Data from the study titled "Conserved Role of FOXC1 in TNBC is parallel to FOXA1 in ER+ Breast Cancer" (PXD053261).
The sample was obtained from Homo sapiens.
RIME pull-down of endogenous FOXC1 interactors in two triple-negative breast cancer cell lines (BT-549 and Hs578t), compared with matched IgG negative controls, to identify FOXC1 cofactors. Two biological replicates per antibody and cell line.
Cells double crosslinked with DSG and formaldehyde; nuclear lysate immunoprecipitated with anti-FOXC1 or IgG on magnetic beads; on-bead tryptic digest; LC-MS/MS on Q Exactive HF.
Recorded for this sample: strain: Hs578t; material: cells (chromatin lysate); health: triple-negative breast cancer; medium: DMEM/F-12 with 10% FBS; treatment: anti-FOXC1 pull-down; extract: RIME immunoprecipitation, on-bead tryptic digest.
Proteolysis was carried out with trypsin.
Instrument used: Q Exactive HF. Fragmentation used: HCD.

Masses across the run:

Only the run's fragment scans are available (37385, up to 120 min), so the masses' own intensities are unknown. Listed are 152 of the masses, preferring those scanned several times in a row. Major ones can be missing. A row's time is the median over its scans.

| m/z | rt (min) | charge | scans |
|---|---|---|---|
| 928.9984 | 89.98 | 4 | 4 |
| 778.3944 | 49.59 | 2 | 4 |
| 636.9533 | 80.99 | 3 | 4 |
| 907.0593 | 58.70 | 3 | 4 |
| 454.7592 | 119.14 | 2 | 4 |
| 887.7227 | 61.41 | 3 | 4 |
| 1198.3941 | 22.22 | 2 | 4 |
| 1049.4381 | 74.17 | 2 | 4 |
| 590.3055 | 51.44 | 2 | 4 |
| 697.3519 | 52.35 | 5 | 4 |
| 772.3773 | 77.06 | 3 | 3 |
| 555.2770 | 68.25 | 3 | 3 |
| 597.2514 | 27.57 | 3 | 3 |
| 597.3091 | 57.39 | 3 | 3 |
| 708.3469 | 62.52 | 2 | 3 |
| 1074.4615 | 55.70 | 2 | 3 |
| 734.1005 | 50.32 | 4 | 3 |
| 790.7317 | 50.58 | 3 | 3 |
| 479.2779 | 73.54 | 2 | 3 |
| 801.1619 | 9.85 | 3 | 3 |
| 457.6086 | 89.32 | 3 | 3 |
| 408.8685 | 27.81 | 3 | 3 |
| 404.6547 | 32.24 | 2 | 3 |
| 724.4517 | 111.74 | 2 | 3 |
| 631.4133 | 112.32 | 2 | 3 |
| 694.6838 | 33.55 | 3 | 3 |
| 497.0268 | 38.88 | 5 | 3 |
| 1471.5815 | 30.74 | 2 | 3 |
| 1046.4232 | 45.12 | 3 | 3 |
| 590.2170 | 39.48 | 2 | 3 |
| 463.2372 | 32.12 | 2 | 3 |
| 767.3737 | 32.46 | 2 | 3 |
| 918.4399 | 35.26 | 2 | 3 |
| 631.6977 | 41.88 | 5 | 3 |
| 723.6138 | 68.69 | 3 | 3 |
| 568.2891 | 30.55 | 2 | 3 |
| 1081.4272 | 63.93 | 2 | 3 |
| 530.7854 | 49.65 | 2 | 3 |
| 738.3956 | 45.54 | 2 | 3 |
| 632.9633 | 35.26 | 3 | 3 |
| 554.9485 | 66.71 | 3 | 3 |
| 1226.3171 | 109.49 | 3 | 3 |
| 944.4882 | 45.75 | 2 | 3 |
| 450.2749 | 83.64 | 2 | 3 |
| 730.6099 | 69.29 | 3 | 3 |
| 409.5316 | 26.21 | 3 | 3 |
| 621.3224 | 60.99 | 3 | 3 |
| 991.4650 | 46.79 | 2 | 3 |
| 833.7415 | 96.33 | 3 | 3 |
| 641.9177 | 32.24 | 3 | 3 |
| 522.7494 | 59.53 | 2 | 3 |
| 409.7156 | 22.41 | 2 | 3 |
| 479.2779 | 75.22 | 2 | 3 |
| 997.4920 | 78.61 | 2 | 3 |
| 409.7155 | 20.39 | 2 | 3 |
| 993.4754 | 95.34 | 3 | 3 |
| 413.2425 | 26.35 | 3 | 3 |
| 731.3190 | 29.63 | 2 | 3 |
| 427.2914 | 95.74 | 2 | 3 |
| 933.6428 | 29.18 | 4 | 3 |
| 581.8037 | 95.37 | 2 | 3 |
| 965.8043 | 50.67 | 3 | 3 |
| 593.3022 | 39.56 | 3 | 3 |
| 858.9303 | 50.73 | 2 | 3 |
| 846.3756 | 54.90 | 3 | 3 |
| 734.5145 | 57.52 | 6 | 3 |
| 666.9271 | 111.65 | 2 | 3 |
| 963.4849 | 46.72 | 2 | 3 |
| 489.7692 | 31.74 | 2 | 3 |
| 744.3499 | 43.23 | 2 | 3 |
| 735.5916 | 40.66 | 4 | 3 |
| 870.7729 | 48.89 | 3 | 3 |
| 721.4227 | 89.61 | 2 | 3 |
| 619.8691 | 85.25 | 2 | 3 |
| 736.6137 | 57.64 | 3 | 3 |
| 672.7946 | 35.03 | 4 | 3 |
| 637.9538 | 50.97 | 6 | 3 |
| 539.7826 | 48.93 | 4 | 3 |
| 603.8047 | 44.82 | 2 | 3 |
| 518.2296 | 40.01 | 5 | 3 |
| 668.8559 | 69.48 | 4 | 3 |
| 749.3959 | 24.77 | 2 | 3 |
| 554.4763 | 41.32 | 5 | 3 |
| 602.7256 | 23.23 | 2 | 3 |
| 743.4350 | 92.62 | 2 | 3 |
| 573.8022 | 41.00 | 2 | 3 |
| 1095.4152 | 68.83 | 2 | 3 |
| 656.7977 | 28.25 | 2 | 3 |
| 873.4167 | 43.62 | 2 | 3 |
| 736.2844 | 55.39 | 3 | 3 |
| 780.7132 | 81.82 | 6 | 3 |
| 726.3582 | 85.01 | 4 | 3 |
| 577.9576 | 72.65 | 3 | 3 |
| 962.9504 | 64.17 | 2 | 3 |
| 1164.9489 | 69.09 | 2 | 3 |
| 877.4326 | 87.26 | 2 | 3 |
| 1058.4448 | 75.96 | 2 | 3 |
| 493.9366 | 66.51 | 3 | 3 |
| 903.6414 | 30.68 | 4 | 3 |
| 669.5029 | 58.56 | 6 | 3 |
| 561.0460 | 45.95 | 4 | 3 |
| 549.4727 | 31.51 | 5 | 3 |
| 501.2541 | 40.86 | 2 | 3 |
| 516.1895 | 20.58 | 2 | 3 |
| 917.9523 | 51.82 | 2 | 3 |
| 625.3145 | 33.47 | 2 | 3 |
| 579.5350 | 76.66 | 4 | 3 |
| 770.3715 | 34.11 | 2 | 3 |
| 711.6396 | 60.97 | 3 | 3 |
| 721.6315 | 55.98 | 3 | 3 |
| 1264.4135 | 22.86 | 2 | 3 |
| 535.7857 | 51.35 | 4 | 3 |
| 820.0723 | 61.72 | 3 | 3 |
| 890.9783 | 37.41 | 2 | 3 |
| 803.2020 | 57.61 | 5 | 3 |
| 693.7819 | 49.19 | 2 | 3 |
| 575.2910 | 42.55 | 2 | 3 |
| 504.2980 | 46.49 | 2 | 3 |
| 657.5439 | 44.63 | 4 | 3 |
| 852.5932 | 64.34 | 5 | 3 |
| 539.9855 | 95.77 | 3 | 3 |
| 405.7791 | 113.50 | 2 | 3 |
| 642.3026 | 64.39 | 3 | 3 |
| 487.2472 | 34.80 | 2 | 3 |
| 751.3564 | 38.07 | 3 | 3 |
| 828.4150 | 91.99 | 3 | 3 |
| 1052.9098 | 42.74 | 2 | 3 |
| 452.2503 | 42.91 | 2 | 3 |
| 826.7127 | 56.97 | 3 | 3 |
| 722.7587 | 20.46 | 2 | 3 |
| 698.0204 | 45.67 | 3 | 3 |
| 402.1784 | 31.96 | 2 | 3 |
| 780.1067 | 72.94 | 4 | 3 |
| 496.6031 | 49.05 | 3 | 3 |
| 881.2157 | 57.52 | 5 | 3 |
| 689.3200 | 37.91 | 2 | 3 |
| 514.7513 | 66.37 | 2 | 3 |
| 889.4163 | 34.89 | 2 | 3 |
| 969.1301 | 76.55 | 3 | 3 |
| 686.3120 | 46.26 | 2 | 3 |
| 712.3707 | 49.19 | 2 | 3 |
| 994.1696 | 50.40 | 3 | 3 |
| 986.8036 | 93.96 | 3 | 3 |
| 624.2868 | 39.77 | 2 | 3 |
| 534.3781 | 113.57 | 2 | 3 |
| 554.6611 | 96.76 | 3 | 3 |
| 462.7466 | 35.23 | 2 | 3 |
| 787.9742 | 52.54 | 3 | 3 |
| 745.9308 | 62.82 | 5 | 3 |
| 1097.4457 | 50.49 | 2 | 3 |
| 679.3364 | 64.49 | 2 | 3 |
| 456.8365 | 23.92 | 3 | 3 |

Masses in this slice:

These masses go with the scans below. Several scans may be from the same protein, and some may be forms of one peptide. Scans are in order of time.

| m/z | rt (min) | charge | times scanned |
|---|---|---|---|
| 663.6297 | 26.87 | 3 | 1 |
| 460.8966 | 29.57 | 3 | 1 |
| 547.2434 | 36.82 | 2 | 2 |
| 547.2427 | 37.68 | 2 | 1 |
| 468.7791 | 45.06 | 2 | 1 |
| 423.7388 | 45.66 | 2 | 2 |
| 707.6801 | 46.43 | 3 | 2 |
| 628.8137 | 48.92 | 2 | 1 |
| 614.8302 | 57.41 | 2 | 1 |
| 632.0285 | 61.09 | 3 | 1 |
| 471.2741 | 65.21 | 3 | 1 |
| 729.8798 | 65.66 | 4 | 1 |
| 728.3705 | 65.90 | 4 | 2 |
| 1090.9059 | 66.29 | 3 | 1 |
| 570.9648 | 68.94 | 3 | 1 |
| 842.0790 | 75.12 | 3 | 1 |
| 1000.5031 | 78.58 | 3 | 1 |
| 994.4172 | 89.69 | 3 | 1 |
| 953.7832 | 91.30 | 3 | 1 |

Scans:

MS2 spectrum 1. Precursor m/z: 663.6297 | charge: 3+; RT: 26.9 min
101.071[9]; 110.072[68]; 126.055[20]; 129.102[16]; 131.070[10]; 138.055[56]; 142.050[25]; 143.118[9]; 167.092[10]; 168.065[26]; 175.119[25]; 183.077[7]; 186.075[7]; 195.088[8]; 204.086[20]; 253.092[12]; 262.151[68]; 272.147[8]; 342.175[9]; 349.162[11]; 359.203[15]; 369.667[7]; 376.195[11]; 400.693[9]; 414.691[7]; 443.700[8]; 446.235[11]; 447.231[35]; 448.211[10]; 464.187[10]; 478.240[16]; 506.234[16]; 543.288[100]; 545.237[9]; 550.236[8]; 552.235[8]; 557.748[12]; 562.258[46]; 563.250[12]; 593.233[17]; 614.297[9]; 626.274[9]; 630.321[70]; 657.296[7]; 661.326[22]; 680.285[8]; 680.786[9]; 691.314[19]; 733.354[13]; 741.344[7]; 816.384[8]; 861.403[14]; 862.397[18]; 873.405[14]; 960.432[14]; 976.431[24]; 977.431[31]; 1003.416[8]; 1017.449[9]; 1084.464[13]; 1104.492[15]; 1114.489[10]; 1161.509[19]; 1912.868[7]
Peptide call: SSSTSRSSSSSSSSGSPSPSR
Confidence in the match: highly likely, 90%
Not ruled out: nothing close
Matched peaks:
543.288 y5
630.321 y6
262.151 y2
175.119 y1
359.203 y3
1104.492 y12-H2O
861.403 y9
446.235 y4
342.175 y3-NH3
680.786 b15²⁺ M+1
680.285 b15²⁺
272.147 y5²⁺

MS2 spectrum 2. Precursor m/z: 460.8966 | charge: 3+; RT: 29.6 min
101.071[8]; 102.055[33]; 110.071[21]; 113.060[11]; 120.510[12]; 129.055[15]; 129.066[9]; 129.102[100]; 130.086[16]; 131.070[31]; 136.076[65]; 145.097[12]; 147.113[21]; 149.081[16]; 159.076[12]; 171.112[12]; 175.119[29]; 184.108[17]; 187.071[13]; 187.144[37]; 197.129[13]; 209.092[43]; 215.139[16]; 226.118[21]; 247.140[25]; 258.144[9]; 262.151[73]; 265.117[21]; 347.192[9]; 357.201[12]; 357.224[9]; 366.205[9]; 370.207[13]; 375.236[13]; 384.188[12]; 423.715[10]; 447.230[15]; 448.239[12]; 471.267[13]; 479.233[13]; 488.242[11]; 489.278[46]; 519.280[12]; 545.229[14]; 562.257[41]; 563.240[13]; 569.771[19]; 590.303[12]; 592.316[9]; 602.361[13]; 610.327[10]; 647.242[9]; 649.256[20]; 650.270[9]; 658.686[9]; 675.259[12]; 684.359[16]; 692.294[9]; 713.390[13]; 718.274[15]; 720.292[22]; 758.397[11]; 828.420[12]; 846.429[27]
Peptide call: NKYEDEINK(+72.02)R
Confidence in the match: about even, 40%
Not ruled out: other - about even, 60%
Matched peaks:
136.076 Y immonium
489.278 y3
102.055 E immonium
175.119 y1
846.429 y6
226.118 b2-NH3
569.771 y8²⁺
602.361 y4
375.236 y2
471.267 y3-H2O
713.390 y5-H2O
479.233 y7-H2O²⁺
828.420 y6-H2O
357.201 y5-H2O²⁺
488.242 y7²⁺
423.715 y6²⁺
357.224 y2-H2O
650.270 b5
366.205 y5²⁺

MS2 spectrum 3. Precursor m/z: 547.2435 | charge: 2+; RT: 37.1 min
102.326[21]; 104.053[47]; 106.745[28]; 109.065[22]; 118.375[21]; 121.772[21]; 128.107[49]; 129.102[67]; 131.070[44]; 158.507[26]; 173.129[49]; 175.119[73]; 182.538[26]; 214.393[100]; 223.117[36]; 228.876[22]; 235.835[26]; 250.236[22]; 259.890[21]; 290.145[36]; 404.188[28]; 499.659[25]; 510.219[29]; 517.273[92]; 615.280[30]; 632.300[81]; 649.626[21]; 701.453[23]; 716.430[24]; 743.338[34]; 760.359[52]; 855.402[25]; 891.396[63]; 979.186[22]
Peptide call: MAMQN(+0.98)LNDR
Confidence in the match: highly likely, 95%
Not ruled out: nothing close
Matched peaks:
517.273 y4
632.300 y5
175.119 y1
891.396 y7
760.359 y6
104.053 M immonium
290.145 y2
743.338 y6-NH3
404.188 y3

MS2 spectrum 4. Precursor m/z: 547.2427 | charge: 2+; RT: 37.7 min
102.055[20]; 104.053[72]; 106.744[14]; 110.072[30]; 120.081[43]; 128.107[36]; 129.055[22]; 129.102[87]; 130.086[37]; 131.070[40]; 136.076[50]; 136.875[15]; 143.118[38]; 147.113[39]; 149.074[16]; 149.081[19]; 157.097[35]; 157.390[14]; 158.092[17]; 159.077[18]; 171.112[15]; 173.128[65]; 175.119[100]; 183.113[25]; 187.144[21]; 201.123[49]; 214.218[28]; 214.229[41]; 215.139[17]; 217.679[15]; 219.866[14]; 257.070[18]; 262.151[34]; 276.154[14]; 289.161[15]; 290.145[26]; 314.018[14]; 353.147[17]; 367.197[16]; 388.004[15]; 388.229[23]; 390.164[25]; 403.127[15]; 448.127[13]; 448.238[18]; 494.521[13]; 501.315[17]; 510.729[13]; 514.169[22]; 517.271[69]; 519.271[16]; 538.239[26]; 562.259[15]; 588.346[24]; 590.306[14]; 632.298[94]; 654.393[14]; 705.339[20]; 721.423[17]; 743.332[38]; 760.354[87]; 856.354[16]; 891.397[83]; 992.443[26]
The same precursor as scan 3. The peaks in common include that scan's y1, y2, y4, y5, y6 and y7.
Peptide call: MAMQN(+0.98)LNDR
Confidence in the match: highly likely, 95%
Not ruled out: nothing close
Matched peaks:
175.119 y1
632.298 y5
760.354 y6
891.397 y7
104.053 M immonium
517.271 y4
743.332 y6-NH3
538.239 prec-H2O²⁺
290.145 y2
158.092 y1-NH3

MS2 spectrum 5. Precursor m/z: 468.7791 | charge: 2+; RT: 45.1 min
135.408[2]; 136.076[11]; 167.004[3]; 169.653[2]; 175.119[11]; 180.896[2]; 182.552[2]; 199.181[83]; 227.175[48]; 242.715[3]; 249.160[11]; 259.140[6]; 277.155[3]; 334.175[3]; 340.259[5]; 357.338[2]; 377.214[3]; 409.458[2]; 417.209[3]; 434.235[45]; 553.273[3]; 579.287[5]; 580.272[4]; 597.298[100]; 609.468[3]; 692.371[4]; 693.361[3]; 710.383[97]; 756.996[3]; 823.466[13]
Peptide call: ILLGTTYR
Confidence in the match: almost certain, 98%
Not ruled out: nothing close
Matched peaks:
597.298 y5
710.383 y6
199.181 a2
227.175 b2
823.466 y7
175.119 y1
136.076 Y immonium
340.259 b3
579.287 y5-H2O
580.272 y5-NH3
692.371 y6-H2O
693.361 y6-NH3

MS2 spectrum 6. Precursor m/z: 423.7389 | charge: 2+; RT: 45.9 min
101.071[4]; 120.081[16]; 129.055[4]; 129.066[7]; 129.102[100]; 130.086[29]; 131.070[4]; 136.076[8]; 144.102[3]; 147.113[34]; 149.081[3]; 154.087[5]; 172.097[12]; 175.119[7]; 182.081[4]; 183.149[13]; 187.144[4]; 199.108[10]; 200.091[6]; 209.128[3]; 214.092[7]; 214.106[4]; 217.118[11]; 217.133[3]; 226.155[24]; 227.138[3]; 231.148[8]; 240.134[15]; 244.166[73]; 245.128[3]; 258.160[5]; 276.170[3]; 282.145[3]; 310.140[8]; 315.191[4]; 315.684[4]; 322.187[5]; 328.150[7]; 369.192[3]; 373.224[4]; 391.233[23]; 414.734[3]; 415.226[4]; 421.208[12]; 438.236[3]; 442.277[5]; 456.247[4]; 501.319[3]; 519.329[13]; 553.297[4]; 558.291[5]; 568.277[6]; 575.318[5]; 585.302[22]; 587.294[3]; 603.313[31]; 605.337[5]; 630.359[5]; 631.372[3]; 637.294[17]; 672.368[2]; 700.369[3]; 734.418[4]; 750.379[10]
Peptide call: KPETFPK
Confidence in the match: highly likely, 90%
Not ruled out: nothing close
Matched peaks:
129.102 y1-H2O
244.166 y2
147.113 y1
603.313 b5
130.086 y1-NH3
226.155 b2
391.233 y3
585.302 b5-H2O
120.081 F immonium
310.140 internal-PET-H2O
328.150 internal-PET
575.318 a5
373.224 y3-H2O
415.226 prec-NH3²⁺
456.247 b4
438.236 b4-H2O
700.369 b6
227.138 y2-NH3
245.128 internal-FP
414.734 prec-H2O²⁺
217.133 internal-FP-CO
209.128 b2-NH3
672.368 a6

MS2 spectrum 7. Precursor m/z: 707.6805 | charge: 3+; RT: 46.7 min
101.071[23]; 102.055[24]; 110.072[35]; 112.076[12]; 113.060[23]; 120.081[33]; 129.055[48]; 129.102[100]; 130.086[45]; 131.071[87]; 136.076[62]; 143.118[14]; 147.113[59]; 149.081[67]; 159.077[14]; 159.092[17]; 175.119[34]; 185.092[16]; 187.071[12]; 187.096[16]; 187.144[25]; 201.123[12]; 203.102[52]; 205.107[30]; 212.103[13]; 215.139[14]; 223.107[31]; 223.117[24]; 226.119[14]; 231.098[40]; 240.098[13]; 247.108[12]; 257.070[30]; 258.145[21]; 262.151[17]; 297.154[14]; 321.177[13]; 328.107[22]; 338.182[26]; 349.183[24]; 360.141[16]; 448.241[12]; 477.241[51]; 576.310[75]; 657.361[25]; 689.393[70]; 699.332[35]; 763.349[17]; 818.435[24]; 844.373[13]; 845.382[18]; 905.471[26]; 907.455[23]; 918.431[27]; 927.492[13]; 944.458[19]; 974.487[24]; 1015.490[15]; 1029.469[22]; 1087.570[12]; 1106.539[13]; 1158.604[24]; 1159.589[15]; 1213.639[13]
Peptide call: TEELN(+0.98)KEVASNSELVQSSR
Confidence in the match: highly likely, 90%
Not ruled out: nothing close
Matched peaks:
576.310 y5
689.393 y6
203.102 a2
477.241 y4
231.098 b2
175.119 y1
905.471 y8
818.435 y7
102.055 E immonium
349.183 y3
101.071 Q immonium
258.145 internal-VAS
944.458 b8
845.382 b7
262.151 y2
360.141 b3
1015.490 b9
1106.539 y10

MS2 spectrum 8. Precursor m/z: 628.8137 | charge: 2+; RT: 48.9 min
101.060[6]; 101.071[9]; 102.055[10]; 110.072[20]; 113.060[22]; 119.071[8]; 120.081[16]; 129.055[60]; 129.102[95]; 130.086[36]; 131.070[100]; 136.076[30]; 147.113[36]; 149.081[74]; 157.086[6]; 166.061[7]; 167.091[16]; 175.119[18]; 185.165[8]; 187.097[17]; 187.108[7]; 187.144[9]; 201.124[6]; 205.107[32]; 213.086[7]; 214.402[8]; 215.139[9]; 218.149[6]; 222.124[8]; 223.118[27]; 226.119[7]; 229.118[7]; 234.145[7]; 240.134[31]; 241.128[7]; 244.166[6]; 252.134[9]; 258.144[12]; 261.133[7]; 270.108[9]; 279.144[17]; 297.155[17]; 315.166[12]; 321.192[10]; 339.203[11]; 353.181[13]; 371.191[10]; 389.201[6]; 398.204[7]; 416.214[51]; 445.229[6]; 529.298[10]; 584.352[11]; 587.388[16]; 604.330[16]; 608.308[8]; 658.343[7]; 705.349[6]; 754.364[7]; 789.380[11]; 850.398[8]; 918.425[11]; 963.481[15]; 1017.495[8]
Peptide call: (-17.03)-QKVEMELPGDK
Confidence in the match: almost certain, 99%
Not ruled out: nothing close
Matched peaks:
129.102 y1-H2O
416.214 y4
147.113 y1
130.086 y1-NH3
240.134 b2
789.380 y7
918.425 y8
339.203 b3
529.298 y5
102.055 E immonium
321.192 b3-H2O
270.108 internal-PGD
101.071 Q immonium
222.124 b2-H2O
1017.495 y9
658.343 y6
398.204 y4-H2O

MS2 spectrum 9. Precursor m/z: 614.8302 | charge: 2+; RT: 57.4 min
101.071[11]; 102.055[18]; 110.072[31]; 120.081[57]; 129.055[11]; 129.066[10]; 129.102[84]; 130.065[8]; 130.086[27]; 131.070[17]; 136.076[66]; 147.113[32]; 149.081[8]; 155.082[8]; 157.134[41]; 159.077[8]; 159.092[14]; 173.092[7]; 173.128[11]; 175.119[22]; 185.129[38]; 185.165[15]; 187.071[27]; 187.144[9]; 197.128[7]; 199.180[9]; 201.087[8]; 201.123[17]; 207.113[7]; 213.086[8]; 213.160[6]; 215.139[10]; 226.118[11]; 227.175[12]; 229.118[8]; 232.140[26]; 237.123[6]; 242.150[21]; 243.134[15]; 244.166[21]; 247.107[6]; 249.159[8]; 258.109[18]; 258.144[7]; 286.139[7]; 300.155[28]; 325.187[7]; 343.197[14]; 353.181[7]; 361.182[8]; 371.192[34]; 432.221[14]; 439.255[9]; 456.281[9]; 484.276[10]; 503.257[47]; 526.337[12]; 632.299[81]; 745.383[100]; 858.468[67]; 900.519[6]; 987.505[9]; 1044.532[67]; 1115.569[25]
Peptide call: QLQ(+0.98)LAQEAAQK
Confidence in the match: about even, 55%
Not ruled out: Q(+0.98)LQLAQEAAQK - less likely, 10%; other - less likely, 35%
The doubt is over which residue is modified.
Matched peaks for the leading candidate:
745.383 y7
129.102 y1-H2O
858.468 y8
371.192 b3
147.113 y1
130.086 y1-NH3
242.150 b2
102.055 E immonium
343.197 a3
101.071 a1
484.276 b4
456.281 a4
987.505 y9
353.181 b3-H2O
258.144 y2-NH3

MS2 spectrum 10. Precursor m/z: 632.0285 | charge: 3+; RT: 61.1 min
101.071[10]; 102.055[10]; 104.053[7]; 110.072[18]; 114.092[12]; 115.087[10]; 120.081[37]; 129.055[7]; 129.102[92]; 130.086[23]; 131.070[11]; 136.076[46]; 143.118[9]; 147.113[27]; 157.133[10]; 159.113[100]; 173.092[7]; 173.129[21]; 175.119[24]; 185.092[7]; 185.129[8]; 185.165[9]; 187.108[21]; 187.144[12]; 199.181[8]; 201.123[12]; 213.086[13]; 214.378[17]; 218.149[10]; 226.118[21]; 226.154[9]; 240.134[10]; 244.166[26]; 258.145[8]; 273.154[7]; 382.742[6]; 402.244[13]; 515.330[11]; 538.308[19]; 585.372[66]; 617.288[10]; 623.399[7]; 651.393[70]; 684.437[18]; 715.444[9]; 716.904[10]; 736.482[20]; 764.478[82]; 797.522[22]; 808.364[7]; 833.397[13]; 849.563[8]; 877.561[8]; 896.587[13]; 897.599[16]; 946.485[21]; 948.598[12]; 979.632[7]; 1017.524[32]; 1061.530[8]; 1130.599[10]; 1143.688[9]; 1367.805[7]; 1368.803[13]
Peptide call: unassigned

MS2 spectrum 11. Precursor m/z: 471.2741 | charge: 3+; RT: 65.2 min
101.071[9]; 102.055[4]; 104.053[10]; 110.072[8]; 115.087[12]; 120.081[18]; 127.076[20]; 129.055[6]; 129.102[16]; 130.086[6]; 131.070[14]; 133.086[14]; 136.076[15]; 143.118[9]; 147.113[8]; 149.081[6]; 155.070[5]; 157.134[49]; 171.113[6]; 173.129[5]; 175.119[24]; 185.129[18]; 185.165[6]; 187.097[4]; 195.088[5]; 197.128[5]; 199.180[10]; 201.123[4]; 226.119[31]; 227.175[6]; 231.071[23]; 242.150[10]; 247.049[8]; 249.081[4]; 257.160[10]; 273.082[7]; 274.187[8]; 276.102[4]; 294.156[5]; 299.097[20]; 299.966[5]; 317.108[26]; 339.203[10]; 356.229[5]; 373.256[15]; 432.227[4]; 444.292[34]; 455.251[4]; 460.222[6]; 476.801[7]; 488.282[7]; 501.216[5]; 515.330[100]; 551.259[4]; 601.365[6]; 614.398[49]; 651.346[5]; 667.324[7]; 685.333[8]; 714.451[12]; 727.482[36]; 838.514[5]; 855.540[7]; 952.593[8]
Peptide call: ALMGSPQLVAAVVR
Confidence in the match: almost certain, 99%
Not ruled out: nothing close
Matched peaks:
515.330 y5
157.134 a2
614.398 y6
727.482 y7
444.292 y4
226.119 internal-PQ
175.119 y1
185.129 b2
373.256 y3
339.203 internal-PQL
104.053 M immonium
257.160 y2-NH3
242.150 internal-QL
101.071 Q immonium
143.118 internal-VA-CO
952.593 y9
274.187 y2
685.333 b7
855.540 y8
476.801 y9²⁺
667.324 b7-H2O
460.222 b5
171.113 internal-VA
838.514 y8-NH3
356.229 y3-NH3
276.102 internal-MGS
432.227 a5

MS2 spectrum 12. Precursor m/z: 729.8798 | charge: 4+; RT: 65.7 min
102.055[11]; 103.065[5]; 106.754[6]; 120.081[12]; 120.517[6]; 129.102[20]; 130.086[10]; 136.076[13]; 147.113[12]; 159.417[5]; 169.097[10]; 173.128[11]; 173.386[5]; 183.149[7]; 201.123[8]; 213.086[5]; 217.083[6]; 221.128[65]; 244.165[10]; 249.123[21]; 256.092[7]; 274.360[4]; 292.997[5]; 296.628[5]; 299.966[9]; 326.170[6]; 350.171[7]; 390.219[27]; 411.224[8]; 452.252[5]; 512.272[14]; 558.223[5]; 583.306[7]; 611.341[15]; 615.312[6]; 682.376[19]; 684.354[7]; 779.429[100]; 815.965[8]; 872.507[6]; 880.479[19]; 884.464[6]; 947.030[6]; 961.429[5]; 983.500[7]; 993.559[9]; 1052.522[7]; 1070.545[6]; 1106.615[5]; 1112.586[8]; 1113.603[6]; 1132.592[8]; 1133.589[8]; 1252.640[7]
Peptide call: SLGRGEFRLLHYAGEVTYSVTGFLDK isolated at M+1
Confidence in the match: about even, 60%
Not ruled out: other - about even, 40%
Matched peaks:
779.429 y7
390.219 y7²⁺
129.102 y1-H2O
136.076 Y immonium
120.081 F immonium
147.113 y1
173.128 a2
102.055 E immonium
130.086 y1-NH3
201.123 b2
350.171 internal-YSV
884.464 b16-H2O²⁺

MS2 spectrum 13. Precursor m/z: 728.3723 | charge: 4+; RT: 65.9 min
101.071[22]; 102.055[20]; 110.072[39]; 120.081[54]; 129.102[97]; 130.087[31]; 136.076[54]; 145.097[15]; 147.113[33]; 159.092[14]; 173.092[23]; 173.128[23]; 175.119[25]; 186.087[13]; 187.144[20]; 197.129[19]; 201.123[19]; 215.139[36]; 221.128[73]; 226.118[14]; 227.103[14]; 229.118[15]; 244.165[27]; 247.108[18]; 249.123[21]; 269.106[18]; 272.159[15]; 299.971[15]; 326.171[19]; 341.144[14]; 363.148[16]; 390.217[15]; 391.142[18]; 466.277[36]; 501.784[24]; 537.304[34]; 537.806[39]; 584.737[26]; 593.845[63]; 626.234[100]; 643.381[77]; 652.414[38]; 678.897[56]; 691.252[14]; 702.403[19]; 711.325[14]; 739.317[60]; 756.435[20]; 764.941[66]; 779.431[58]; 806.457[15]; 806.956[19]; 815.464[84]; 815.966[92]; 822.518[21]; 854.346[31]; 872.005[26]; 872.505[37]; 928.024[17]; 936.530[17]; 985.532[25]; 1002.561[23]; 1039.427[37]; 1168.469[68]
Peptide call: HMDGGQIDGQEITATAVLAPWPRPPPR
Confidence in the match: almost certain, 99%
Not ruled out: nothing close
Matched peaks:
626.234 b6
815.966 y15²⁺ M+1
815.464 y15²⁺
643.381 y11²⁺
1168.469 b11
764.941 y14²⁺
593.845 y10²⁺
739.317 b7
678.897 y12²⁺
110.072 H immonium
537.806 y9²⁺ M+1
1039.427 b10
872.505 y16²⁺ M+1
466.277 y4
215.139 internal-IT
537.304 y9²⁺
854.346 b8
872.005 y16²⁺
584.737 b11²⁺
985.532 y8-NH3
175.119 y1
501.784 y8²⁺
173.092 internal-TA
1002.561 y8
101.071 Q immonium
187.144 internal-IT-CO
102.055 E immonium
702.403 y6-NH3
201.123 internal-ID-CO
197.129 internal-IT-H2O
806.956 y15-NH3²⁺
269.106 b2
936.530 y17²⁺
145.097 internal-TA-CO
229.118 internal-ID
272.159 internal-TAV
806.457 y15-H2O²⁺
159.092 W immonium
711.325 a7
186.087 internal-GQ

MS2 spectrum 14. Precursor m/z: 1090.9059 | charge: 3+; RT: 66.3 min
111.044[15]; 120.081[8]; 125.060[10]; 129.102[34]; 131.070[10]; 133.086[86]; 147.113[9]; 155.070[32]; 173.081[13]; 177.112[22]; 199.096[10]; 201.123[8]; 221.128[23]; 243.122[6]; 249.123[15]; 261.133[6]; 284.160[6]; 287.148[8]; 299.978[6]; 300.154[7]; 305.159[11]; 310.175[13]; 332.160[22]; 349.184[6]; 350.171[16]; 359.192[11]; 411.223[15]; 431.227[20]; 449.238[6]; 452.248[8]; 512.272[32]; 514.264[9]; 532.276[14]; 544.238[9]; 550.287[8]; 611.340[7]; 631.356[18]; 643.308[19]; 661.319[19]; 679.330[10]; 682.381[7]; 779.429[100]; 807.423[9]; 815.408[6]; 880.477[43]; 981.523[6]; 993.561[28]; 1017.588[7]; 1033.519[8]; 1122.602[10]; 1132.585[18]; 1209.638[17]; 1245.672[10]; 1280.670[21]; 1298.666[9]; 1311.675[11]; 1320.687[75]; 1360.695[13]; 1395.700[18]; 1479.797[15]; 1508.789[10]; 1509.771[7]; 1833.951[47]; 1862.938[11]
Peptide call: unassigned

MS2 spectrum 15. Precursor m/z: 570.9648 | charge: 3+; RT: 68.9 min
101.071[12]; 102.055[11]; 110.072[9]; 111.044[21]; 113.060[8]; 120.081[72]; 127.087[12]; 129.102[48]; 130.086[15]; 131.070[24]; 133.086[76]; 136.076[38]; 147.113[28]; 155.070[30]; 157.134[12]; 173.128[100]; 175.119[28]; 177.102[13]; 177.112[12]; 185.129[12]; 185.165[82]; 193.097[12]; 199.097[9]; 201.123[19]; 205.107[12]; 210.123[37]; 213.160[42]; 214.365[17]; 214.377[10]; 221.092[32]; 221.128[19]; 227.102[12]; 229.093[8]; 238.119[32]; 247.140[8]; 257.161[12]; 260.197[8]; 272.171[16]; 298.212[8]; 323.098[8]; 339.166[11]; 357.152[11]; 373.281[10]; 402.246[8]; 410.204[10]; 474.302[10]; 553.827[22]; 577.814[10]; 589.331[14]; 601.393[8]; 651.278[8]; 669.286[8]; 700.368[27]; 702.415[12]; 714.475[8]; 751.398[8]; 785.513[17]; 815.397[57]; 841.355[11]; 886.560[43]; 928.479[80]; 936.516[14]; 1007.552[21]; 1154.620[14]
Peptide call: SLNNQFASFIDK(+72.02)VR
Confidence in the match: more likely than not, 75%
Not ruled out: other - less likely, 25%
Matched peaks:
173.128 a2
120.081 F immonium
175.119 y1
1007.552 y8
201.123 b2
936.516 y7
589.331 y4
1154.620 y9
702.415 y5
257.161 y2-NH3
101.071 Q immonium
357.152 internal-NNQ
577.814 y9²⁺
474.302 y3

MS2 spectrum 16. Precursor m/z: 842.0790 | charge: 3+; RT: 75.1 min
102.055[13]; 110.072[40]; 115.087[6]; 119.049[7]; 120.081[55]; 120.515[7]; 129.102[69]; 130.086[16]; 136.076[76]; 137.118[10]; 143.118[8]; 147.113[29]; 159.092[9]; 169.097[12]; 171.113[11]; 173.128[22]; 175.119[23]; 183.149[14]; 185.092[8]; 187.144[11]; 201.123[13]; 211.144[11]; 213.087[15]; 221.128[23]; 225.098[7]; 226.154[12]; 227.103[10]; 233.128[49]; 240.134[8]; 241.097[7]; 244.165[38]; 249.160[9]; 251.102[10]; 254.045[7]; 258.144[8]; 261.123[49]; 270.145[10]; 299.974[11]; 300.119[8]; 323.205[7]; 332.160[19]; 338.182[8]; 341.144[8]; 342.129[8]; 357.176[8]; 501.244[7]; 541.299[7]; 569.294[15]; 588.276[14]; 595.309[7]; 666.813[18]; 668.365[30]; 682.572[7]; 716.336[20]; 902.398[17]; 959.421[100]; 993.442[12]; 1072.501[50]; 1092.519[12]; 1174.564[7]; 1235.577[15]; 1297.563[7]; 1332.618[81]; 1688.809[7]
Peptide call: unidentified

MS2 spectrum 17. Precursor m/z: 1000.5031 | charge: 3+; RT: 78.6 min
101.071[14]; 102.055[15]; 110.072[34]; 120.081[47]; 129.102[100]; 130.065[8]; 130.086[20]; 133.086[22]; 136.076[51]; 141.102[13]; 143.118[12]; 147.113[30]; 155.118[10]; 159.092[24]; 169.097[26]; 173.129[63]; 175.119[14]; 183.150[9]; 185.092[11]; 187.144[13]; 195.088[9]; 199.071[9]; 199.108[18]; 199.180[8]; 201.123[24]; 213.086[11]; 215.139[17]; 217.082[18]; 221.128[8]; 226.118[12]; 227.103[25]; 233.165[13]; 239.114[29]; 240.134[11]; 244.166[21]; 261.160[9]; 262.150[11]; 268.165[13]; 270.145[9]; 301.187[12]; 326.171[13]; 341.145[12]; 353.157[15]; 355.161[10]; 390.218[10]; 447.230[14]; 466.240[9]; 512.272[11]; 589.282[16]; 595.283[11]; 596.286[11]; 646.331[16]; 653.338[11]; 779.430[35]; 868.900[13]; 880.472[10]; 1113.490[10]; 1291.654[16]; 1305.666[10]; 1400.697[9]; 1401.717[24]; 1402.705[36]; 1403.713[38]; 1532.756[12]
Peptide call: NVGESVAAALSPLGIEVDIDVEHGGKRSR + an aluminium ion in place of three protons (+23.958 Da) (site open)
Confidence in the match: about even, 40%
Not ruled out: other - about even, 60%
Matched peaks:
1403.713 b15
110.072 H immonium
102.055 E immonium
175.119 y1
1532.756 b16
262.150 y2

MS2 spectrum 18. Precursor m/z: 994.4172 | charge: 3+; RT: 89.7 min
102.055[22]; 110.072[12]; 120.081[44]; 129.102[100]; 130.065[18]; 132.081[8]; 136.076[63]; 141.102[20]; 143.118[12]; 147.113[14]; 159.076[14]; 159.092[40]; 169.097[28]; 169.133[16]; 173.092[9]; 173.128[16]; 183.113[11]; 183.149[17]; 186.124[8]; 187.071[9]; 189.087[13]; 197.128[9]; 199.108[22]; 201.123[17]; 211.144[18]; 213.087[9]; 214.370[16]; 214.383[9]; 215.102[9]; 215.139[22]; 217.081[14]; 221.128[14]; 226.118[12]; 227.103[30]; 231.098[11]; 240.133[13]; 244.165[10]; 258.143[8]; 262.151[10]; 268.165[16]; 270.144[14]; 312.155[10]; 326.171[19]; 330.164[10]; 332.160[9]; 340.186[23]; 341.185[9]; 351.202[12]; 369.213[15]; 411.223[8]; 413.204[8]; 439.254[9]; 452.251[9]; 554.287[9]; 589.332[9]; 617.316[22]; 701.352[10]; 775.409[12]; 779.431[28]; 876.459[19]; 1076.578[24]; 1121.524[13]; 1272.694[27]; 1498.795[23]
Peptide call: K(+72.02)PATPAEDDEDDDIDLFGSDNEEEDK
Confidence in the match: about even, 40%
Not ruled out: other - about even, 60%
Matched peaks:
129.102 y1-H2O
120.081 F immonium
102.055 E immonium
173.128 a1
369.213 b3
147.113 y1
351.202 b3-H2O
452.251 b4-H2O

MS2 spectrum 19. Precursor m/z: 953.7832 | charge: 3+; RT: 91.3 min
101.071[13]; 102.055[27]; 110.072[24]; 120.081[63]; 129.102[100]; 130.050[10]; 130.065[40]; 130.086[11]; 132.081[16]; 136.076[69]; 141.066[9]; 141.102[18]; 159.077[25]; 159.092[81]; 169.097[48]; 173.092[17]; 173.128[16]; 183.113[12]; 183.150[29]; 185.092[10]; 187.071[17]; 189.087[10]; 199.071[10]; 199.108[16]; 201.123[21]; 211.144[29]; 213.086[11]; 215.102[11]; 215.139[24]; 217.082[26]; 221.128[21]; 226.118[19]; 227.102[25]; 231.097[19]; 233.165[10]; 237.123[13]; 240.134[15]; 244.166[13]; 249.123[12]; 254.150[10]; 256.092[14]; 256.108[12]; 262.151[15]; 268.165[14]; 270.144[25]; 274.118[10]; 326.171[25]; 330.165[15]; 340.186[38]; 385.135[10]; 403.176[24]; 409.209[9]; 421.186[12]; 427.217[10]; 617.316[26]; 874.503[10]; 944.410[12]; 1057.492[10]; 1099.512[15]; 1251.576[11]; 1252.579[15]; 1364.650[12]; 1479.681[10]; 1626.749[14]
Peptide call: WSFLQGQDSAIFDLGHLYEEYQGR
Confidence in the match: highly likely, 90%
Not ruled out: nothing close
Matched peaks:
159.092 W immonium
136.076 Y immonium
120.081 F immonium
102.055 E immonium
403.176 b3-H2O
110.072 H immonium
1252.579 y10 M+1
1099.512 y19²⁺
1626.749 y13
101.071 Q immonium
944.410 y7
256.108 b2-H2O
421.186 b3
1364.650 y11
1251.576 y10
1479.681 y12
274.118 b2
1057.492 y8

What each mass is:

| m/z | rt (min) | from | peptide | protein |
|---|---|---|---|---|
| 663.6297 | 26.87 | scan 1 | SSSTSRSSSSSSSSGSPSPSR | RNPS1 |
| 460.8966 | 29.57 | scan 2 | NKYEDEINK(+72.02)R (only a guess) | KRT1 (or a close relative), a contaminant, if the peptide is right |
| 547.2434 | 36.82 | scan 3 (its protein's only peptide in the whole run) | MAMQN(+0.98)LNDR | KRT20 (or a close relative) (rests on one peptide) |
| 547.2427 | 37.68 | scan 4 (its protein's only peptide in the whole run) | MAMQN(+0.98)LNDR | KRT20 (or a close relative) (rests on one peptide) |
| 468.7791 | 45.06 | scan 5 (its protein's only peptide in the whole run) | ILLGTTYR | PRKDC (rests on one peptide) |
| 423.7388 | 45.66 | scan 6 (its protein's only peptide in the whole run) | KPETFPK | TRIM5 (rests on one peptide) |
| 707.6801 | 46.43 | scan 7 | TEELN(+0.98)KEVASNSELVQSSR | KRT16 (or a close relative), a contaminant |
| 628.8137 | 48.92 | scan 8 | (-17.03)-QKVEMELPGDK | MGAM |
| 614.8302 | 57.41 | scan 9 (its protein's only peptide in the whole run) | QLQ(+0.98)LAQEAAQK (uncertain) | PLEC, if the peptide is right (rests on one peptide) |
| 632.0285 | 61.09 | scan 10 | no label | - |
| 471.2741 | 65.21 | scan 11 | ALMGSPQLVAAVVR | JUP |
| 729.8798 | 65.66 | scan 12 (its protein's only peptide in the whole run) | SLGRGEFRLLHYAGEVTYSVTGFLDK isolated at M+1 (uncertain) | MYO1C, if the peptide is right (rests on one peptide) |
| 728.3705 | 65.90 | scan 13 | HMDGGQIDGQEITATAVLAPWPRPPPR | RNPS1 |
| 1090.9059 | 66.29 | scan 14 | no label | - |
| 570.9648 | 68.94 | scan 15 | SLNNQFASFIDK(+72.02)VR (uncertain) | KRT1 (or a close relative), a contaminant, if the peptide is right |
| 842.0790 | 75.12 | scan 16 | no label | - |
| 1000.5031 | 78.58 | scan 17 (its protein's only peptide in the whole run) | NVGESVAAALSPLGIEVDIDVEHGGKRSR, carrying an aluminium ion in place of three protons (+23.958 Da) at an undetermined site (only a guess) | SQSTM1, if the peptide is right (rests on one peptide) |
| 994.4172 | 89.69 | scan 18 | K(+72.02)PATPAEDDEDDDIDLFGSDNEEEDK (only a guess) | EEF1D, if the peptide is right |
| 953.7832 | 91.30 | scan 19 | WSFLQGQDSAIFDLGHLYEEYQGR | KRT80 (or a close relative), a contaminant |

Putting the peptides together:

- Scans 1 and 13: 2 peptides of RNA-binding protein with serine-rich domain 1 (RNPS1, Q15287). These scans cover residues 108-128 and 222-248 of its 305 residues.